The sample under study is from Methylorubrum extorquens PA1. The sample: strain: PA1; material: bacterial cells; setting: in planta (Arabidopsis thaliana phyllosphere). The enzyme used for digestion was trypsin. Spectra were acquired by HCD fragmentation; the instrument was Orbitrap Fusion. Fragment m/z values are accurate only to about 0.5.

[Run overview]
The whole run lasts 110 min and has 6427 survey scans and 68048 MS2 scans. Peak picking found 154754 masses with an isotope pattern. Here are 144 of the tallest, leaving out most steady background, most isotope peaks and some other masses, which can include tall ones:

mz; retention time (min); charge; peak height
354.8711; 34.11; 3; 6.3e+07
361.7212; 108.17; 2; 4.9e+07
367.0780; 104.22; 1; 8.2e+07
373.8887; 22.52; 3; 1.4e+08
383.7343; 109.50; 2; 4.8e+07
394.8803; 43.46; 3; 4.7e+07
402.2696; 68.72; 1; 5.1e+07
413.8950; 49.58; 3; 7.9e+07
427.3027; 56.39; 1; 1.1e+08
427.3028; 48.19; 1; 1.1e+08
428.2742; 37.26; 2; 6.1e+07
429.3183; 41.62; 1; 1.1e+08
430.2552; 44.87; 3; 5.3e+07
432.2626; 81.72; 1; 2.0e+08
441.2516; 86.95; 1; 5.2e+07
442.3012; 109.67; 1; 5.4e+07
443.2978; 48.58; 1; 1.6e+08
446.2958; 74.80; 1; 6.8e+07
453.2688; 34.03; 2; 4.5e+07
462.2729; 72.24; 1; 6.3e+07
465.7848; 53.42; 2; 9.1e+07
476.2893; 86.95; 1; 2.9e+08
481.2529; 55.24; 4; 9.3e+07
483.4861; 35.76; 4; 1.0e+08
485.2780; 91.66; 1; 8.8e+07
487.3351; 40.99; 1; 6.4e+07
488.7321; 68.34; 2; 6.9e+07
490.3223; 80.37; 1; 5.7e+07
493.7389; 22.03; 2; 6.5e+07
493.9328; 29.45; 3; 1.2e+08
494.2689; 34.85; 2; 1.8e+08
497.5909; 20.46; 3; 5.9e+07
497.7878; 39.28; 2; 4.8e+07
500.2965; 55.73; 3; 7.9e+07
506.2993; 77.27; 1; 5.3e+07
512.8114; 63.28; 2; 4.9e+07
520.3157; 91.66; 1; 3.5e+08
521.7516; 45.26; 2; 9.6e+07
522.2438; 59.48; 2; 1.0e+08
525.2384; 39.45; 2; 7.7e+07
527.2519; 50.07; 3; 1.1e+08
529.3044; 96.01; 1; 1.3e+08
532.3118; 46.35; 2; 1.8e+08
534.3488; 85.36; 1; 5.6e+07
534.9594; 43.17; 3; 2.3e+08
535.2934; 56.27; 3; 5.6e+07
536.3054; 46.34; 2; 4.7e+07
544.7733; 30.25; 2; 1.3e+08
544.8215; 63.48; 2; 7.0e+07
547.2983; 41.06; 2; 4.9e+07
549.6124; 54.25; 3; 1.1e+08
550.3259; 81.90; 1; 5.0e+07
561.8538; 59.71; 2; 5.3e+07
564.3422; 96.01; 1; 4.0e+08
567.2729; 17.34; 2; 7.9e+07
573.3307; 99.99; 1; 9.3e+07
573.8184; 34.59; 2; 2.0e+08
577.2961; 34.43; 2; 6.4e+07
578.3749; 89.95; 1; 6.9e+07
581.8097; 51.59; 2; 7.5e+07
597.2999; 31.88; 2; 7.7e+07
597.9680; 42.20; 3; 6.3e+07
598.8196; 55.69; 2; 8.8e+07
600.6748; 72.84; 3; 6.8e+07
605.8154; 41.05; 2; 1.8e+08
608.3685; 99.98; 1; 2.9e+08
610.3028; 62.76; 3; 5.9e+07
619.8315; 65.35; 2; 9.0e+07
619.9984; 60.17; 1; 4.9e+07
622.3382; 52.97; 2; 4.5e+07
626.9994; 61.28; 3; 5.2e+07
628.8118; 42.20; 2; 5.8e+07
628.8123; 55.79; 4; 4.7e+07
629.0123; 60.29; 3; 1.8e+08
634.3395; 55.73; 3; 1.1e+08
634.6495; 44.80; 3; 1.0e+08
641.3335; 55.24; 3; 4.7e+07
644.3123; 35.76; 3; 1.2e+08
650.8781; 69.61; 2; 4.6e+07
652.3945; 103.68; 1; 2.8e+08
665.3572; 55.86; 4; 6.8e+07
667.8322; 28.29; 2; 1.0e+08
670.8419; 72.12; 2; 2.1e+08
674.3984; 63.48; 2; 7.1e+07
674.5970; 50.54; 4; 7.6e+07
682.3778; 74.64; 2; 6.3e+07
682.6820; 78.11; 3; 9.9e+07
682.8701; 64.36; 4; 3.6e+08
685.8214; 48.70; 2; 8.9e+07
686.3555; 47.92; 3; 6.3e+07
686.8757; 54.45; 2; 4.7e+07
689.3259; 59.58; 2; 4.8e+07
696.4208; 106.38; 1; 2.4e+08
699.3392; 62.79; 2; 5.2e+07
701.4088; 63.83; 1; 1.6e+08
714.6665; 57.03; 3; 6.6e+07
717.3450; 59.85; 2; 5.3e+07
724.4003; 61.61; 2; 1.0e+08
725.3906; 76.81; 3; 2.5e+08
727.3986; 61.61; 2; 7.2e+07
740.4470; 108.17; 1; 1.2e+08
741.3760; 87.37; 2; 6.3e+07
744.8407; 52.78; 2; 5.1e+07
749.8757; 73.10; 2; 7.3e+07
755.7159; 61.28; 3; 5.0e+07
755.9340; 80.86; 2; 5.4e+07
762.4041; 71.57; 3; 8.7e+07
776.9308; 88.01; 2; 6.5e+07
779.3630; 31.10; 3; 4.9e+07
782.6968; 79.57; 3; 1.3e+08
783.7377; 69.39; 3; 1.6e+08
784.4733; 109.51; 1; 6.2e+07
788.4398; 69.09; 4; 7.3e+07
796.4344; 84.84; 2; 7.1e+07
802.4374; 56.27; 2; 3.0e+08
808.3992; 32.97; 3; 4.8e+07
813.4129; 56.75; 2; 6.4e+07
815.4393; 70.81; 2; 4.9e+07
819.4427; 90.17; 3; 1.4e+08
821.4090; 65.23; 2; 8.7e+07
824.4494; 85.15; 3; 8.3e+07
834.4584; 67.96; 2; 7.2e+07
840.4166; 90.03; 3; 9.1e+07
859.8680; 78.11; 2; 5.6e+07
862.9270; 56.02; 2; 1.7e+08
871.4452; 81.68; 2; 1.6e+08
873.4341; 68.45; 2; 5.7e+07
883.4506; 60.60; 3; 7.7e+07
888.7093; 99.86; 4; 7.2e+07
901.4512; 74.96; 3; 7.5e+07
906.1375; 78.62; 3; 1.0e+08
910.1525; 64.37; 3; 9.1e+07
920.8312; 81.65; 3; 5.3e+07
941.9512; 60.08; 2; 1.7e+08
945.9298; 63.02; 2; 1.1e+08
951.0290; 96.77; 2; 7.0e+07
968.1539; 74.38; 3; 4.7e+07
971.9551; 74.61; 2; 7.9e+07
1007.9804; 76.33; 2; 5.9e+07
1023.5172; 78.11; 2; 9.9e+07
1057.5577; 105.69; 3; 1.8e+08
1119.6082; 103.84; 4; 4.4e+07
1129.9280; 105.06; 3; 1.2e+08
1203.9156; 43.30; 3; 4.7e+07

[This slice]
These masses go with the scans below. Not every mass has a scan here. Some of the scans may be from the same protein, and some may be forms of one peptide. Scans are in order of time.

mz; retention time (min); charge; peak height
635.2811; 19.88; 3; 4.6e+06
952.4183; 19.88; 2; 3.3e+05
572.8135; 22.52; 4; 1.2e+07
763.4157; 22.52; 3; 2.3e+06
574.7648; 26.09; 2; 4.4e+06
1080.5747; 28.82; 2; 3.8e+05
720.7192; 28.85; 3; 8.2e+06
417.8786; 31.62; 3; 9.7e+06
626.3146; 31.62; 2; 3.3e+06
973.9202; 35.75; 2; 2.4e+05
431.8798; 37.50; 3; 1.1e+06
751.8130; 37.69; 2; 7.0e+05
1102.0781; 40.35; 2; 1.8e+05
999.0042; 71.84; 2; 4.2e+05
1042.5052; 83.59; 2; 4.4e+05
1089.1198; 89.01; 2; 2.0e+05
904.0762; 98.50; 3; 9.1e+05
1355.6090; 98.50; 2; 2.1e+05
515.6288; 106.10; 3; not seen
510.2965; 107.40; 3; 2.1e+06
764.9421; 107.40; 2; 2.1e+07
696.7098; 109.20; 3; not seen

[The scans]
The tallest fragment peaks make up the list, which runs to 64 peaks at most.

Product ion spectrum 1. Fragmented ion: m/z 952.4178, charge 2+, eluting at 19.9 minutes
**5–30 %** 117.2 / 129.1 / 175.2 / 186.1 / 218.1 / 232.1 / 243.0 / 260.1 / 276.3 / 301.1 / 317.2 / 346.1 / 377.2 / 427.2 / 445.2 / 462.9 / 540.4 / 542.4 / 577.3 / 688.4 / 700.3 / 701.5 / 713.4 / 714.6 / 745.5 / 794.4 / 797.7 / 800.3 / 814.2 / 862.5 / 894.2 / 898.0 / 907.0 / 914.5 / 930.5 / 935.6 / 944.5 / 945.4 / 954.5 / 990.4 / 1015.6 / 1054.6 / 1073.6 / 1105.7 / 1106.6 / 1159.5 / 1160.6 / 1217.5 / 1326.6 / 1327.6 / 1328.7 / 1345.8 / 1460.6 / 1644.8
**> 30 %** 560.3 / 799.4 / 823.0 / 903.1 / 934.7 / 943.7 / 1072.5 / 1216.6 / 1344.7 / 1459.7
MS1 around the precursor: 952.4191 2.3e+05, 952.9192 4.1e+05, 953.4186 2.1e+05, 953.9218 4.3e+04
Candidate: VC[Carbamidomethyl]GKDQGSGTDVC[Carbamidomethyl]YTTR
Estimated probability: 99%
Annotated peaks:
- y1, 175.2
- a2, 232.1
- b2, 260.1
- y2, 276.3
- b3, 317.2
- y3, 377.2
- b4-H2O, 427.2
- b4, 445.2
- y4, 540.4
- b5-H2O, 542.4
- b5, 560.3
- b6, 688.4
- y5, 700.3
- b7, 745.5
- y14^2, 794.4
- y6, 799.4
- y6 iso1, 800.3
- y15^2, 823.0
- y16^2, 903.1
- y7, 914.5
- parent-H2O^2, 943.7
- b10, 990.4
- y8, 1015.6
- y9-H2O, 1054.6
- y9, 1072.5
- y9 iso1, 1073.6
- y10, 1159.5
- y10 iso1, 1160.6
- y11, 1216.6
- y11 iso1, 1217.5
- y12-H2O, 1326.6
- y12-NH3, 1327.6
- y12-NH3 iso1, 1328.7
- y12, 1344.7
- y12 iso1, 1345.8
- y13, 1459.7
- y13 iso1, 1460.6
- y15, 1644.8

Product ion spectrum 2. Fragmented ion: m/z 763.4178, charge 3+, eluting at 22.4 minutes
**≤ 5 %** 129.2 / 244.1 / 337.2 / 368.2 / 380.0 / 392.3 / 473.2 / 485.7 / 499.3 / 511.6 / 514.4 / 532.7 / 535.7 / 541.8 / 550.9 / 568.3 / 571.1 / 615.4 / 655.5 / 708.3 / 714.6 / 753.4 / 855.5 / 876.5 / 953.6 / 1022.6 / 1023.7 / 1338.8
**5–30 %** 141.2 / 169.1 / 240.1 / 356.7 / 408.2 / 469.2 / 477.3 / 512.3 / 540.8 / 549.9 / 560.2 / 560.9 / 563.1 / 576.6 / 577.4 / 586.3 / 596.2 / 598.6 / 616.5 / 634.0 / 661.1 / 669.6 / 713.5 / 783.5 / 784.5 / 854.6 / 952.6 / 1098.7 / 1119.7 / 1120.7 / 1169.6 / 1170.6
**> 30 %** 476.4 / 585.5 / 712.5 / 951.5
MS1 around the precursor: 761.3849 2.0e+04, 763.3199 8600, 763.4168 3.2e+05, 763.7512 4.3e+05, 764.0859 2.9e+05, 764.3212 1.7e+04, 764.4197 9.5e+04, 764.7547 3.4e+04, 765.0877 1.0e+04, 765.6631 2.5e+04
Candidate: KKLEQQGSAGAAPAPAAPAASAAPK
Estimated probability: 99%
Annotated peaks:
- y2, 244.1
- y9^2, 392.3
- y5, 473.2
- y11^2, 476.4
- b4, 499.3
- b10^2, 514.4
- b11-H2O^2, 540.8
- b11^2, 549.9
- y13^2, 560.2
- b12-H2O^2 or b19-H2O^3, 576.6
- b12^2, 585.5
- y14^2, 596.2
- y7, 615.4
- b13^2, 634.0
- b14^2, 669.6
- y8, 712.5
- y8 iso1, 713.5
- b16^2, 753.4
- y9, 783.5
- y9 iso1, 784.5
- y10, 854.6
- y11, 951.5
- y12, 1022.6
- b11, 1098.7
- y13, 1119.7
- y13 iso1, 1120.7
- b12, 1169.6
- b12 iso1, 1170.6

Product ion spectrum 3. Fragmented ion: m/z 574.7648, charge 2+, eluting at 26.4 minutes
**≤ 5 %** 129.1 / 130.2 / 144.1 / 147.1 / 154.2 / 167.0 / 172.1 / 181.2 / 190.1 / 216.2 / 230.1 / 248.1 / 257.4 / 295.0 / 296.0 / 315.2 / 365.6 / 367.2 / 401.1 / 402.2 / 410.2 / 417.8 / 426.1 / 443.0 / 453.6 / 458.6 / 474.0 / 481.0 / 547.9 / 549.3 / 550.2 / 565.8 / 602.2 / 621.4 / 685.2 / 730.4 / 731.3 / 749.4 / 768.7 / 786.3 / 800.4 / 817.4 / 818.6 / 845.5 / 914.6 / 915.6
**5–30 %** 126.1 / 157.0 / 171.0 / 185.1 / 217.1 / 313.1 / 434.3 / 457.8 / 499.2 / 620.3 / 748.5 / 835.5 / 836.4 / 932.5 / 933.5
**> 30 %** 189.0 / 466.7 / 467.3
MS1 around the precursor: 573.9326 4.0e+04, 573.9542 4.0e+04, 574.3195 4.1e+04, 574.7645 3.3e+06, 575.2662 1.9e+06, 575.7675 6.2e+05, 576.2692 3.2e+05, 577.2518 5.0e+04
Candidate: SEPSQADWTK
Estimated probability: 99%
Annotated peaks:
- y1-NH3, 130.2
- y1, 147.1
- a2, 189.0
- b2, 217.1
- y2, 248.1
- y3, 434.3
- y8-H2O^2, 457.8
- y8^2, 466.7
- y4, 549.3
- parent-H2O^2, 565.8
- y5, 620.3
- y5 iso1, 621.4
- y6-NH3, 731.3
- y6, 748.5
- y6 iso1, 749.4
- y7, 835.5
- y7 iso1, 836.4
- y8-H2O, 914.6
- y8-H2O iso1, 915.6
- y8, 932.5
- y8 iso1, 933.5

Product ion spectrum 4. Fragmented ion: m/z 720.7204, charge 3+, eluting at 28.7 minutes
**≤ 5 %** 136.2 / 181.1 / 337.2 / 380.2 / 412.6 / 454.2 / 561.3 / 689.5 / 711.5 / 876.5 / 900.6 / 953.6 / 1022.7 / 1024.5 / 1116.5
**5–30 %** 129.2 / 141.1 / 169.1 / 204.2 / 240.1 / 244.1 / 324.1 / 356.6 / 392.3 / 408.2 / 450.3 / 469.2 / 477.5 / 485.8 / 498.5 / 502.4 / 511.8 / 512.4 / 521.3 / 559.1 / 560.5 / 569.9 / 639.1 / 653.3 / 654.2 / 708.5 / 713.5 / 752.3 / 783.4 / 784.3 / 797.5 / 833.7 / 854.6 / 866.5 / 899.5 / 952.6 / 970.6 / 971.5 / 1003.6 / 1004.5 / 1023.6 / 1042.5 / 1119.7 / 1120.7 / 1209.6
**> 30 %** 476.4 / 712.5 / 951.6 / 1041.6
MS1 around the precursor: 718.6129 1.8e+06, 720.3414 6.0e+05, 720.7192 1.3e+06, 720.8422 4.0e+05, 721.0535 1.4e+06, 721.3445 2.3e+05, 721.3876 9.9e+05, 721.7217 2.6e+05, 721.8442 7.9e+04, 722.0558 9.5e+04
Compared with scan 2, the neutral mass is about 128.09 Da lighter. Recurring here: scan 2's y9, y9^2, y10, y11, y11^2, y12, y13 and y13^2. Moved by the same mass, divided by the ion's charge: scan 2's b10^2 to 450.3 (b9^2 here), b11 to 970.6 (b10 here), b11^2 to 485.8 (b10^2 here), b12 to 1041.6 (b11 here), b12^2 to 521.3 (b11^2 here).
Candidate: KLEQQGSAGAAPAPAAPAASAAPK
Estimated probability: 90%
Annotated peaks:
- y1-H2O, 129.2
- y2, 244.1
- y9^2, 392.3
- b9^2, 450.3
- y11^2, 476.4
- b10^2, 485.8
- y12^2, 511.8
- b11^2, 521.3
- y13^2, 560.5
- b12^2, 569.9
- b15^2, 689.5
- y8, 712.5
- y8 iso1, 713.5
- y9, 783.4
- y9 iso1, 784.3
- y10, 854.6
- b9, 899.5
- b9 iso1, 900.6
- y11, 951.6
- b10, 970.6
- b10 iso1, 971.5
- y12, 1022.7
- b11-H2O, 1023.6
- b11, 1041.6
- b11 iso1, 1042.5
- y13, 1119.7
- y13 iso1, 1120.7
- b13, 1209.6

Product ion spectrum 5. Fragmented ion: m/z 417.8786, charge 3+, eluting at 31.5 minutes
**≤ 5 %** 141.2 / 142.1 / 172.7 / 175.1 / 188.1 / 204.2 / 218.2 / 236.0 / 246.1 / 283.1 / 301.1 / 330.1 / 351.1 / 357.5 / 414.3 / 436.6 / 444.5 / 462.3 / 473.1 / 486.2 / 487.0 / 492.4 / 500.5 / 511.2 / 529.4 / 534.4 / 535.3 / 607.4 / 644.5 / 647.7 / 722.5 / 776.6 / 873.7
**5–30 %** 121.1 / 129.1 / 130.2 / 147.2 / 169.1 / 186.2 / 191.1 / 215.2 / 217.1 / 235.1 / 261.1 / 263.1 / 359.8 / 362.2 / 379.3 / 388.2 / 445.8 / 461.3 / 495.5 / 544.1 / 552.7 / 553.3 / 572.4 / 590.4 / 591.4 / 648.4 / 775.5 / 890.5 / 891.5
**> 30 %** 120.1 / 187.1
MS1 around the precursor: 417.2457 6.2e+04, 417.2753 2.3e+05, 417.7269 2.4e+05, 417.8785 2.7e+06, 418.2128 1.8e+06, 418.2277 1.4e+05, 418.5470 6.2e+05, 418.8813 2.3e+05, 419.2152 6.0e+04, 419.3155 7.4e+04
Candidate: FDVDGKEVTGGK
Estimated probability: 99%
Annotated peaks:
- F immonium, 120.1
- y1-H2O, 129.1
- y1, 147.2
- y2-H2O, 186.2
- y2-NH3, 187.1
- y2, 204.2
- a2, 235.1
- y3, 261.1
- b2, 263.1
- y7^2, 359.8
- y4 or b3, 362.2
- y8^2, 388.2
- y9^2 or b8^2, 445.8
- y5, 461.3
- y5 iso1, 462.3
- y10^2, 495.5
- y11^2, 552.7
- y6, 590.4
- y6 iso1, 591.4
- y8, 775.5
- y8 iso1, 776.6
- y9 or b8, 890.5

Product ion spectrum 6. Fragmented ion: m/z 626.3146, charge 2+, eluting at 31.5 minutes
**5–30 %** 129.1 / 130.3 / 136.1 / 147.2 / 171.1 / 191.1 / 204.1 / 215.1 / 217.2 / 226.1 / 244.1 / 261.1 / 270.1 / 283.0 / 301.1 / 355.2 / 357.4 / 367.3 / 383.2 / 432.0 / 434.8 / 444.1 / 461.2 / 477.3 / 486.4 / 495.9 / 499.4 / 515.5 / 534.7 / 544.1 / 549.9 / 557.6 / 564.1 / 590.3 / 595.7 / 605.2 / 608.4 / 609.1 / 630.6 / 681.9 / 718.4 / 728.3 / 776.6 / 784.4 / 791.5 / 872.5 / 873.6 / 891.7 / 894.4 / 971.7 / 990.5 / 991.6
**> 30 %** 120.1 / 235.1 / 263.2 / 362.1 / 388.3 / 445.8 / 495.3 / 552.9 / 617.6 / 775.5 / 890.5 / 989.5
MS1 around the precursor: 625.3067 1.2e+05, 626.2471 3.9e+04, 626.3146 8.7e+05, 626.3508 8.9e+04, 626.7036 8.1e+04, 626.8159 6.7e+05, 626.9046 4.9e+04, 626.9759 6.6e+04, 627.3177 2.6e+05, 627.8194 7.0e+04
Same neutral mass as scan 5, at another charge and at about the same time. Recurring here: that scan's y2, y3, y5, y6, y8, y8^2, y10^2 and y11^2.
Candidate: FDVDGKEVTGGK
Estimated probability: 99%
Annotated peaks:
- y1-H2O, 129.1
- y1, 147.2
- y2, 204.1
- a2, 235.1
- y3-NH3, 244.1
- y3, 261.1
- b2, 263.2
- y4 or b3, 362.1
- y8^2, 388.3
- y5-NH3, 444.1
- y9^2 or b8^2, 445.8
- y5, 461.2
- b4, 477.3
- y10^2, 495.3
- y11^2, 552.9
- y6, 590.3
- parent-H2O^2, 617.6
- y7, 718.4
- y8, 775.5
- y8 iso1, 776.6
- b7, 791.5
- b8-H2O or y9-H2O, 872.5
- y9, 890.5
- y9 iso1, 891.7
- y10-H2O, 971.7
- y10, 989.5
- y10 iso1, 990.5

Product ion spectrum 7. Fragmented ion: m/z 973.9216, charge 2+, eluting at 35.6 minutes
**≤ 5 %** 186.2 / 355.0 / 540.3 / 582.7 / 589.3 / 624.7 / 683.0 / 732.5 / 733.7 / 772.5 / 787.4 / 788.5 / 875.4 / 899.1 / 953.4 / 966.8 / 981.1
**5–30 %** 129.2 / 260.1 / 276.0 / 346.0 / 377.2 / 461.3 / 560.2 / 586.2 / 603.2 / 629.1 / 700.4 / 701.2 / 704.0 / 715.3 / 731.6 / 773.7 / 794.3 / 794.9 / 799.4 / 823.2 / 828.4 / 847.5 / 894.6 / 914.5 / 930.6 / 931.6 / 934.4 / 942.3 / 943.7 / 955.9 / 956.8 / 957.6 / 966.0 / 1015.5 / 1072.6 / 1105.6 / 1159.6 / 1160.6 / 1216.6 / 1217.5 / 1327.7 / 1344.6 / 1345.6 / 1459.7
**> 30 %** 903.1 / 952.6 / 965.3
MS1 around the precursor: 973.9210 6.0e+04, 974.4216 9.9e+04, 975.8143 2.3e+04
Relative to scan 1, the neutral mass is about 43.01 Da heavier. The peaks in common include that scan's y9, y10, y11, y12, y13, y14^2, y15^2 and y16^2. Shifted by that mass: scan 1's b6 to 731.6, b7 to 788.5.
Candidate: [Carbamyl]-VC[Carbamidomethyl]GKDQGSGTDVC[Carbamidomethyl]YTTR
Estimated probability: 85%
Other contenders: another sequence or form 15%
Annotated peaks:
- y3, 377.2
- y4, 540.3
- b5-NH3, 586.2
- y5, 700.4
- y5 iso1, 701.2
- b6, 731.6
- b6 iso1, 732.5
- b7, 788.5
- y14^2, 794.3
- y6, 799.4
- y15^2, 823.2
- a8, 847.5
- b8, 875.4
- y16^2, 903.1
- y7, 914.5
- parent-H2O^2, 965.3
- y8, 1015.5
- y9, 1072.6
- y10, 1159.6
- y10 iso1, 1160.6
- y11, 1216.6
- y11 iso1, 1217.5
- y12, 1344.6
- y12 iso1, 1345.6
- y13, 1459.7

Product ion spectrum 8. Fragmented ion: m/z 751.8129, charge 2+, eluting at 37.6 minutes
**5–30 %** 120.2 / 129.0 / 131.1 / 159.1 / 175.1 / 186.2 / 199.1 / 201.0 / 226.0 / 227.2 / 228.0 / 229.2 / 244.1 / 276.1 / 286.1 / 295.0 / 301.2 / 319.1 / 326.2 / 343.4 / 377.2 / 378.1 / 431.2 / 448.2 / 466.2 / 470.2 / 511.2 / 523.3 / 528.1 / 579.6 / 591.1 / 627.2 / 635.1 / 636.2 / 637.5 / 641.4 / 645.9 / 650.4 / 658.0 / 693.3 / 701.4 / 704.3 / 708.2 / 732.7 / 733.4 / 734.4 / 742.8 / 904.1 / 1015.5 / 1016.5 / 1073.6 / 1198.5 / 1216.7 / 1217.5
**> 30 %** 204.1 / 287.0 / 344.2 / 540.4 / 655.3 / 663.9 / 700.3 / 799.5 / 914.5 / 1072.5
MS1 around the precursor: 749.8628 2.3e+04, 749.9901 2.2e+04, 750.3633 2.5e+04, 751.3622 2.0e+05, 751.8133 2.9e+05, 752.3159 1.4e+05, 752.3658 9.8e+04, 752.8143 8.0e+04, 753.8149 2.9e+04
Relative to scan 7, the neutral mass is about 444.22 Da lighter. The peaks in common include that scan's y3, y4, y5, y6, y7, y8, y9 and y11. Shifted by that mass: scan 7's b6 to 287.0 (b2 here), b7 to 344.2 (b3 here), b8 to 431.2 (b4 here).
Candidate: [Carbamyl]-DQGSGTDVC[Carbamidomethyl]YTTR
Estimated probability: 85%
Other contenders: another sequence or form 15%
Annotated peaks:
- a1, 131.1
- b1, 159.1
- y1, 175.1
- y2, 276.1
- b2, 287.0
- b3-H2O, 326.2
- b3, 344.2
- y3, 377.2
- b4, 431.2
- b5-H2O, 470.2
- y4-NH3, 523.3
- y4, 540.4
- y12-H2O^2, 663.9
- y5, 700.3
- y5 iso1, 701.4
- b7, 704.3
- parent-H2O^2, 742.8
- y6, 799.5
- y7, 914.5
- y8, 1015.5
- y8 iso1, 1016.5
- y9, 1072.5
- y9 iso1, 1073.6
- y11, 1216.7
- y11 iso1, 1217.5

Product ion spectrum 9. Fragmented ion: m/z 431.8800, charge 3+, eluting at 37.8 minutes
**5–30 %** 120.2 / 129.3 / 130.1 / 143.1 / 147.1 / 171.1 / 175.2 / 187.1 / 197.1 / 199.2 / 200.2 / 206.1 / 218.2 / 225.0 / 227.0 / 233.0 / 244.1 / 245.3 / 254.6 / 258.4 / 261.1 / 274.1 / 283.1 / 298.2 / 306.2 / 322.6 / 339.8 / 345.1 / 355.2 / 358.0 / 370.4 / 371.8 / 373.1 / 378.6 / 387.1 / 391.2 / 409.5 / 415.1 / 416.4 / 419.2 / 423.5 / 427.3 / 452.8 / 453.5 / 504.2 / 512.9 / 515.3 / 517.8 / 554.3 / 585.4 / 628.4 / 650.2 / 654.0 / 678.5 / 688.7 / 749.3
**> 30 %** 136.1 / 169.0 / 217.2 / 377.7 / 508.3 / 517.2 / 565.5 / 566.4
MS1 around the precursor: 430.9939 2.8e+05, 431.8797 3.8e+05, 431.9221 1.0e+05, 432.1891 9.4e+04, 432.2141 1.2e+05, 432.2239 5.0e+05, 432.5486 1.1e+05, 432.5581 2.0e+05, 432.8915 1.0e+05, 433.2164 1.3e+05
Candidate: EELDELTGM[Oxidation]LK
Estimated probability: 60%
Other contenders: DEMIPRETFR 5%; another sequence or form 35%
The fragments do not clearly separate these candidates.
Annotated peaks, assuming the first:
- y1-H2O, 129.3
- y1, 147.1
- y5^2, 283.1
- y6^2, 339.8
- b9^2, 517.8
- y5 or b10-H2O^2, 565.5
- y6, 678.5

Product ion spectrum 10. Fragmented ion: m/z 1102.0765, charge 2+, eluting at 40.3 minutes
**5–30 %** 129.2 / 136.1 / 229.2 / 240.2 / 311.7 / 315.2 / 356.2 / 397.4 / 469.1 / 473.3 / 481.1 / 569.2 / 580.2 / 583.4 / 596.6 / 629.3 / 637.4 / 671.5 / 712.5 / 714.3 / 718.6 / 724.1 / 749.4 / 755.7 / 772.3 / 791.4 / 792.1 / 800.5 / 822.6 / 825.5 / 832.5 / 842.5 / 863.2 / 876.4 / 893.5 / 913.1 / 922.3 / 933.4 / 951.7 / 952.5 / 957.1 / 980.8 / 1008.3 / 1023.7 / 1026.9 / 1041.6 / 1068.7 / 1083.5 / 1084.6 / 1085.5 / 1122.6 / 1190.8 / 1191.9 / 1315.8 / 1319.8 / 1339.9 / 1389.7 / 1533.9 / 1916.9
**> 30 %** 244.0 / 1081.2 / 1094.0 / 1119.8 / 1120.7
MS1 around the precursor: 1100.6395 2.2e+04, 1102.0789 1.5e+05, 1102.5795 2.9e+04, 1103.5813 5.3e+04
Candidate: K[Carbamyl]LEQQGSAGAAPAPAAPAASAAPK
Estimated probability: 30%
Other contenders: another sequence or form 70%
Annotated peaks:
- y1-H2O, 129.2
- y2, 244.0
- y3, 315.2
- b3-NH3, 397.4
- y5, 473.3
- y8, 712.5
- y11, 951.7
- b22^2, 980.8
- b11, 1084.6
- b11 iso1, 1085.5
- parent-NH3^2, 1094.0
- y13, 1119.8
- y14, 1190.8
- y14 iso1, 1191.9
- y17, 1389.7
- y19, 1533.9

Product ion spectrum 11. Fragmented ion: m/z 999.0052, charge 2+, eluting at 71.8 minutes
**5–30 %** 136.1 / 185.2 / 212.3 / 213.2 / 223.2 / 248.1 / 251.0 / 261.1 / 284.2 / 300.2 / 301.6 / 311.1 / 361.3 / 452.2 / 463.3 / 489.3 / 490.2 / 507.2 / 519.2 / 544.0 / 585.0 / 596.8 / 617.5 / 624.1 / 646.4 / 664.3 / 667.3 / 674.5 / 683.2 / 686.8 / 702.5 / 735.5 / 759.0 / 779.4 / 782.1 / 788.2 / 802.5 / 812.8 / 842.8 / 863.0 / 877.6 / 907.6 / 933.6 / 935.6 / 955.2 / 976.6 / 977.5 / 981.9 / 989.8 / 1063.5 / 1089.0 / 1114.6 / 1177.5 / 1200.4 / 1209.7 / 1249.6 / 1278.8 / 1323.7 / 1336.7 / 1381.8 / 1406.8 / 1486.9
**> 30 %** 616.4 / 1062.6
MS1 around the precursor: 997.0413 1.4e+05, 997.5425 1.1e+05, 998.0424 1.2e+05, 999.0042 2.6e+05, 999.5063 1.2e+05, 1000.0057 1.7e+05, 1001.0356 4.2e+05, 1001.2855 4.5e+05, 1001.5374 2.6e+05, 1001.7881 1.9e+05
Candidate: VLYSQGATDPWYPASITK
Estimated probability: 99%
Annotated peaks:
- Y immonium, 136.1
- a2, 185.2
- b2, 213.2
- y2, 248.1
- y3, 361.3
- b4, 463.3
- y5, 519.2
- y6, 616.4
- y6 iso1, 617.5
- b7-NH3, 702.5
- y14-H2O^2, 759.0
- y7, 779.4
- b8-H2O, 802.5
- a9, 907.6
- b9, 935.6
- y9, 1062.6
- y9 iso1, 1063.5
- y10, 1177.5
- y11, 1278.8
- b12, 1381.8
- y13, 1406.8

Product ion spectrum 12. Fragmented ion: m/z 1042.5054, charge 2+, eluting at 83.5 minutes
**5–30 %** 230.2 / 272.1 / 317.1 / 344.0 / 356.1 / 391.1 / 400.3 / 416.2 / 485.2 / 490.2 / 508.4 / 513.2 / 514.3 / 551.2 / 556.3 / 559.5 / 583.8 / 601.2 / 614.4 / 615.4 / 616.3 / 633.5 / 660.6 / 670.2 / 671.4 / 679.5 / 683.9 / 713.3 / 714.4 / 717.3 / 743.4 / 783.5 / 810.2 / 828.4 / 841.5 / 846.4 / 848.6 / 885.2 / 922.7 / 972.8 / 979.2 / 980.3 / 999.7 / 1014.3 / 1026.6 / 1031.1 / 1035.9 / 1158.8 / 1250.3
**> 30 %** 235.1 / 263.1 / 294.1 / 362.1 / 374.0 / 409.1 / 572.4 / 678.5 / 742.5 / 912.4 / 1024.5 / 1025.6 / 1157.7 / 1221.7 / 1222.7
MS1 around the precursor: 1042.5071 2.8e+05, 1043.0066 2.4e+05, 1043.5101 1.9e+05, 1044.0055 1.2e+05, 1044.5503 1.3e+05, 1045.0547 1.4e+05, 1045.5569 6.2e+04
Candidate: DFVSDNGQPVLAVAVYDM[Oxidation]K
Estimated probability: 99%
Annotated peaks:
- a2, 235.1
- b2, 263.1
- y2, 294.1
- b3, 362.1
- y3, 409.1
- y4, 572.4
- y5, 671.4
- b6, 678.5
- b6 iso1, 679.5
- b7-H2O, 717.3
- y6, 742.5
- y6 iso1, 743.4
- y7, 841.5
- b8-NH3, 846.4
- y8, 912.4
- y9, 1025.6
- y9 iso1, 1026.6
- y11, 1221.7
- y11 iso1, 1222.7

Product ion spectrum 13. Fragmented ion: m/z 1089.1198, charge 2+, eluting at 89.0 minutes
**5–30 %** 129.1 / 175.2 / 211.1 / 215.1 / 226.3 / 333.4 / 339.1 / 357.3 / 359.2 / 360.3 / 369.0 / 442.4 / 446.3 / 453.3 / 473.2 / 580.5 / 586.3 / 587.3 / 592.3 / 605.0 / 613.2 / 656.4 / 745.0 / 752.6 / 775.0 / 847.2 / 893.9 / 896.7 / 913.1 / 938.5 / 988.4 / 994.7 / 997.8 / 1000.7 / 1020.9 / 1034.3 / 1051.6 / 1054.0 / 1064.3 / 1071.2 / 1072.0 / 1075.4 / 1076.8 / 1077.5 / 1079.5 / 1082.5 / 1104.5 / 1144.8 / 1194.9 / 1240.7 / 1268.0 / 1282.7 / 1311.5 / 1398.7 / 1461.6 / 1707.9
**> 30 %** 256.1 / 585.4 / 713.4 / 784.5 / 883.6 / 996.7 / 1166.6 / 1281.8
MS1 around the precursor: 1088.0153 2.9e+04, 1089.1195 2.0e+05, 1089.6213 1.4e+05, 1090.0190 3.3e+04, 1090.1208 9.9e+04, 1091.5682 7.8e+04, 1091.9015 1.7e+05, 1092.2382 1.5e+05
Candidate: ALALTQGQIDGLLVAQPELAR
Estimated probability: 50%
Other contenders: AIALTQGQIDGLLVAQPELAR 50%
Leucine and isoleucine cannot be told apart here.
Annotated peaks, assuming the first:
- y1, 175.2
- b3, 256.1
- y3, 359.2
- a5, 442.4
- b5-NH3, 453.3
- b6-H2O, 580.5
- y5, 585.4
- y5 iso1, 586.3
- y6, 713.4
- y7, 784.5
- y8, 883.6
- y9, 996.7
- y9 iso1, 997.8
- b11-NH3, 1051.6
- y11, 1166.6
- y12, 1281.8
- y12 iso1, 1282.7
- y16, 1707.9

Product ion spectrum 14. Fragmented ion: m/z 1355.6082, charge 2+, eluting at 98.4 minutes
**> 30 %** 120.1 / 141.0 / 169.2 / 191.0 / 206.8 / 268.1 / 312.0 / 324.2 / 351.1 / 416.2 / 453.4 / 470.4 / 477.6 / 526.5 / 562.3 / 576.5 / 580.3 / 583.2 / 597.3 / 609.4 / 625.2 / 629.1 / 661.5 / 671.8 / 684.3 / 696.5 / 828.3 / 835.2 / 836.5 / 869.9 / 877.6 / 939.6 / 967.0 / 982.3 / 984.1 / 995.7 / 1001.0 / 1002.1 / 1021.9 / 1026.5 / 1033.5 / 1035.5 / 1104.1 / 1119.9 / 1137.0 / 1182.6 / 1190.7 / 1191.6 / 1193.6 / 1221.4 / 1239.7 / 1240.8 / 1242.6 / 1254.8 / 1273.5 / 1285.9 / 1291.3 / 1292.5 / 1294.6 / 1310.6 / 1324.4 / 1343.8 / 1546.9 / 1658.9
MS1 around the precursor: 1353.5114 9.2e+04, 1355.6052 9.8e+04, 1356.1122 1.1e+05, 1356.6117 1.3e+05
Candidate: FAVC[Carbamidomethyl]FPNGC[Carbamidomethyl]FAEAGGVSNELMTGFK
Estimated probability: 90%
Annotated peaks:
- a2, 191.0
- y3, 351.1
- y5, 583.2
- a5, 597.3
- b5, 625.2
- y9, 1026.5
- y11, 1182.6
- y12, 1239.7
- y12 iso1, 1240.8
- y13, 1310.6

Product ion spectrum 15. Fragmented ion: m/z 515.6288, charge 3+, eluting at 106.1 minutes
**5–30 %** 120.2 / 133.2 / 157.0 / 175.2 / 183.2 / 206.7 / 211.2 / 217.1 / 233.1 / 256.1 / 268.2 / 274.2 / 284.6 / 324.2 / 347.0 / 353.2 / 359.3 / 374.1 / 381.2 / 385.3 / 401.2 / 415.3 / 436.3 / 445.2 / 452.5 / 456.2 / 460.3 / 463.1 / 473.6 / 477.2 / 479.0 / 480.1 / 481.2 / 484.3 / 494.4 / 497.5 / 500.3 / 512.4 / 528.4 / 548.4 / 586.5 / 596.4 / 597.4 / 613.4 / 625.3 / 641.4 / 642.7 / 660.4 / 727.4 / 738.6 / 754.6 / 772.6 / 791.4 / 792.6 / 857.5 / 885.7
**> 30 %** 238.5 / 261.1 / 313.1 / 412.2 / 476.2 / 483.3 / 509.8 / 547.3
Candidate: FLLPLGLMLAPGM[Oxidation]R
Estimated probability: 98%
Annotated peaks:
- y1, 175.2
- y4^2, 238.5
- b2, 261.1
- y5^2, 274.2
- y4, 476.2
- y4 iso1, 477.2
- parent-H2O^3, 509.8
- y5, 547.3
- y5 iso1, 548.4
- y11^2, 586.5
- a6, 613.4
- b6, 641.4
- y6, 660.4
- b7, 754.6
- y7, 791.4
- b8, 885.7

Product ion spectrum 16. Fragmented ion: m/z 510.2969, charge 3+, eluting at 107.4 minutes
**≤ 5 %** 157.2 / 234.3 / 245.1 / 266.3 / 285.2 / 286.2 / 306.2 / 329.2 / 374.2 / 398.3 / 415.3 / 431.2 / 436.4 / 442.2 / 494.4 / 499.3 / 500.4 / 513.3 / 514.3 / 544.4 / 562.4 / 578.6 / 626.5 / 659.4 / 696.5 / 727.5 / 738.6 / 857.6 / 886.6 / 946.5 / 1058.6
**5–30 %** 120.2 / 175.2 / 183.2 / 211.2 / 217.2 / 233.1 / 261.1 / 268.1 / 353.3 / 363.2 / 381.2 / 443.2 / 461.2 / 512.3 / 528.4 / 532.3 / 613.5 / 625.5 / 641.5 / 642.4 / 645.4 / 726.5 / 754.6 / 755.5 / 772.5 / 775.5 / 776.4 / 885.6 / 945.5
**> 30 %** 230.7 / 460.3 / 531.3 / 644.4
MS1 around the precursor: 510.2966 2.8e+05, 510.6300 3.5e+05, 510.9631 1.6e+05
Relative to scan 15, the neutral mass is about 16.00 Da lighter. The peaks in common include that scan's b2, b6, b7, b8 and y1. Moved by the same mass, divided by the ion's charge: that scan's y4 to 460.3, y4^2 to 230.7, y5 to 531.3, y5^2 to 266.3, y6 to 644.4.
Candidate: FLLPLGLMLAPGMR
Estimated probability: 99%
Annotated peaks:
- F immonium, 120.2
- y1-H2O, 157.2
- y1, 175.2
- y4^2, 230.7
- a2, 233.1
- b2, 261.1
- y5^2, 266.3
- y2, 306.2
- y3, 363.2
- b3, 374.2
- y4-H2O, 442.2
- b8^2 or y4-NH3, 443.2
- y4, 460.3
- y4 iso1, 461.2
- y5, 531.3
- y5 iso1, 532.3
- y11^2, 578.6
- a6, 613.5
- b6, 641.5
- b6 iso1, 642.4
- y6, 644.4
- y6 iso1, 645.4
- b7, 754.6
- b7 iso1, 755.5
- y7, 775.5
- y7 iso1, 776.4
- b8, 885.6
- b8 iso1, 886.6
- y9, 945.5
- y9 iso1, 946.5
- y10, 1058.6

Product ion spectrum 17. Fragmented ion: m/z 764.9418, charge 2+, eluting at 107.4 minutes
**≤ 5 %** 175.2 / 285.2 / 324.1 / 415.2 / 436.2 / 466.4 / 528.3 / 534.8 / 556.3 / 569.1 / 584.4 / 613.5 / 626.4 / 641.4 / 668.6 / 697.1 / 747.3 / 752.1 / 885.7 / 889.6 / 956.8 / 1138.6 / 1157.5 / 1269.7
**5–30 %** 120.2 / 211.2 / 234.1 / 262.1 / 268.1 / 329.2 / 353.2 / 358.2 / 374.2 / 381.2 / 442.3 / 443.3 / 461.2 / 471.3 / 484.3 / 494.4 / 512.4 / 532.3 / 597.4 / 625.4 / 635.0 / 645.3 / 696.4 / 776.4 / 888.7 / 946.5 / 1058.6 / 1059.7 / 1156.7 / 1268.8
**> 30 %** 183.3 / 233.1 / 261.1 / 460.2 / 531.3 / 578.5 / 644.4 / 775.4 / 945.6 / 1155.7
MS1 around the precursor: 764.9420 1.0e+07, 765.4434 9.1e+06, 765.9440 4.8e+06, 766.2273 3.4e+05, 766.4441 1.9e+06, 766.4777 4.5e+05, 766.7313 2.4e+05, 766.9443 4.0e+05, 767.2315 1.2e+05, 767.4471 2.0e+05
Same neutral mass as scan 16, in a different charge state and at about the same time. The peaks in common include that scan's y1, y4, y5, y6, y7, y9, y10 and y11^2.
Candidate: FLLPLGLMLAPGMR
Estimated probability: 99%
Annotated peaks:
- y1, 175.2
- a2, 233.1
- b2, 261.1
- b3, 374.2
- y4-H2O, 442.3
- a4, 443.3
- y4, 460.2
- y4 iso1, 461.2
- b4, 471.3
- y5, 531.3
- y5 iso1, 532.3
- y11^2, 578.5
- b5, 584.4
- a6, 613.5
- y12^2, 635.0
- b6, 641.4
- y6, 644.4
- y6 iso1, 645.3
- y7, 775.4
- y7 iso1, 776.4
- y8, 888.7
- y8 iso1, 889.6
- y9, 945.6
- y9 iso1, 946.5
- y10, 1058.6
- y10 iso1, 1059.7
- y11-NH3, 1138.6
- y11, 1155.7
- y11 iso1, 1156.7
- y12, 1268.8
- y12 iso1, 1269.7

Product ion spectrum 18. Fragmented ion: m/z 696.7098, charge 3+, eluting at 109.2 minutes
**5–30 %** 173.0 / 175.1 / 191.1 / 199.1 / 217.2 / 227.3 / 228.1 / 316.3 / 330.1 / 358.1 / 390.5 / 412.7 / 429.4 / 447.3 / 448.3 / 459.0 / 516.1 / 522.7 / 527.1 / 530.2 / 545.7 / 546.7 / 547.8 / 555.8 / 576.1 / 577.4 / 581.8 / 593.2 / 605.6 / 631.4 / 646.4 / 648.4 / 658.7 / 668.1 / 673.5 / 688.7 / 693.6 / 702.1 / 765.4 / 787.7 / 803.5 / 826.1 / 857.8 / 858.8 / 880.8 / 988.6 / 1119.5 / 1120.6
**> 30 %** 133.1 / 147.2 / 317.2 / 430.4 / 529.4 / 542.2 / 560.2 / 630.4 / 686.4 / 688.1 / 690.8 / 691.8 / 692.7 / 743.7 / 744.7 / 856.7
Candidate: LMSEVPEMSDIIITVLAAR
Estimated probability: 99%
Annotated peaks:
- y1, 175.1
- a2, 217.2
- y3, 317.2
- y4, 430.4
- y5, 529.4
- y5 iso1, 530.2
- b10^2 or b5, 560.2
- y11-H2O^2, 577.4
- y6, 630.4
- y6 iso1, 631.4
- b12^2, 673.5
- parent-H2O^3, 690.8
- y7, 743.7
- y8, 856.7
- y8 iso1, 857.8
- b10, 1119.5
- b10 iso1, 1120.6

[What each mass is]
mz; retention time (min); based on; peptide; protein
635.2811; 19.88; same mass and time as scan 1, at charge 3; VC[Carbamidomethyl]GKDQGSGTDVC[Carbamidomethyl]YTTR; Invasion-associated locus B family protein (A0A1S1P127)
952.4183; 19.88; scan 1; VC[Carbamidomethyl]GKDQGSGTDVC[Carbamidomethyl]YTTR; Invasion-associated locus B family protein (A0A1S1P127)
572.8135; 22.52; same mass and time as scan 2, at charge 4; KKLEQQGSAGAAPAPAAPAASAAPK; Invasion-associated locus B family protein (A0A1S1P127)
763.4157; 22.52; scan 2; KKLEQQGSAGAAPAPAAPAASAAPK; Invasion-associated locus B family protein (A0A1S1P127)
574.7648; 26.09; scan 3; SEPSQADWTK; Invasion-associated locus B family protein (A0A1S1P127)
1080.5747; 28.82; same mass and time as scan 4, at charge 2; KLEQQGSAGAAPAPAAPAASAAPK; Invasion-associated locus B family protein (A0A1S1P127)
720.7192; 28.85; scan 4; KLEQQGSAGAAPAPAAPAASAAPK; Invasion-associated locus B family protein (A0A1S1P127)
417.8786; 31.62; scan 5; FDVDGKEVTGGK; Invasion-associated locus B family protein (A0A1S1P127)
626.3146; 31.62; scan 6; FDVDGKEVTGGK; Invasion-associated locus B family protein (A0A1S1P127)
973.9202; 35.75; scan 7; [Carbamyl]-VC[Carbamidomethyl]GKDQGSGTDVC[Carbamidomethyl]YTTR; Invasion-associated locus B family protein (A0A1S1P127)
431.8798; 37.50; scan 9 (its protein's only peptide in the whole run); EELDELTGM[Oxidation]LK (uncertain); histidine kinase (A0A1S1PD65), if the peptide is right (rests on one peptide)
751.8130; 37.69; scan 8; [Carbamyl]-DQGSGTDVC[Carbamidomethyl]YTTR; Invasion-associated locus B family protein (A0A1S1P127)
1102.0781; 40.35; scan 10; K[Carbamyl]LEQQGSAGAAPAPAAPAASAAPK (only a guess); Invasion-associated locus B family protein (A0A1S1P127), if the peptide is right
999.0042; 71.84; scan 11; VLYSQGATDPWYPASITK; D-alanyl-D-alanine carboxypeptidase (A0AAX3WMM3)
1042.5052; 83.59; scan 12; DFVSDNGQPVLAVAVYDM[Oxidation]K; Invasion-associated locus B family protein (A0A1S1P127)
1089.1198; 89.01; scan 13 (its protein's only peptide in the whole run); ALALTQGQIDGLLVAQPELAR (I or L uncertain); Small secreted protein (A0A2N9ANH7) (rests on one peptide)
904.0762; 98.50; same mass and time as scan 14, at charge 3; FAVC[Carbamidomethyl]FPNGC[Carbamidomethyl]FAEAGGVSNELMTGFK; Invasion-associated locus B family protein (A0A1S1P127)
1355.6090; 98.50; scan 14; FAVC[Carbamidomethyl]FPNGC[Carbamidomethyl]FAEAGGVSNELMTGFK; Invasion-associated locus B family protein (A0A1S1P127)
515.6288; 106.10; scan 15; FLLPLGLMLAPGM[Oxidation]R; Invasion-associated locus B family protein (A0A1S1P127)
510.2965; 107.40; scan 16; FLLPLGLMLAPGMR; Invasion-associated locus B family protein (A0A1S1P127)
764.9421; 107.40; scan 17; FLLPLGLMLAPGMR; Invasion-associated locus B family protein (A0A1S1P127)
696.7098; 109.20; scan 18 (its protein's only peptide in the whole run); LMSEVPEMSDIIITVLAAR; Thioredoxin reductase (A0AAX3WDQ8) (rests on one peptide)

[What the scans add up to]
- Scans 1, 2, 3, 4, 5, 6, 7, 8, 12, 14, 15, 16 and 17: 9 peptides of Invasion-associated locus B family protein (BK022_24090, A0A1S1P127, Methylorubrum extorquens). These scans cover residues 75-120, 133-183 and 243-267 of its 267 residues. Scan 10 may belong here too.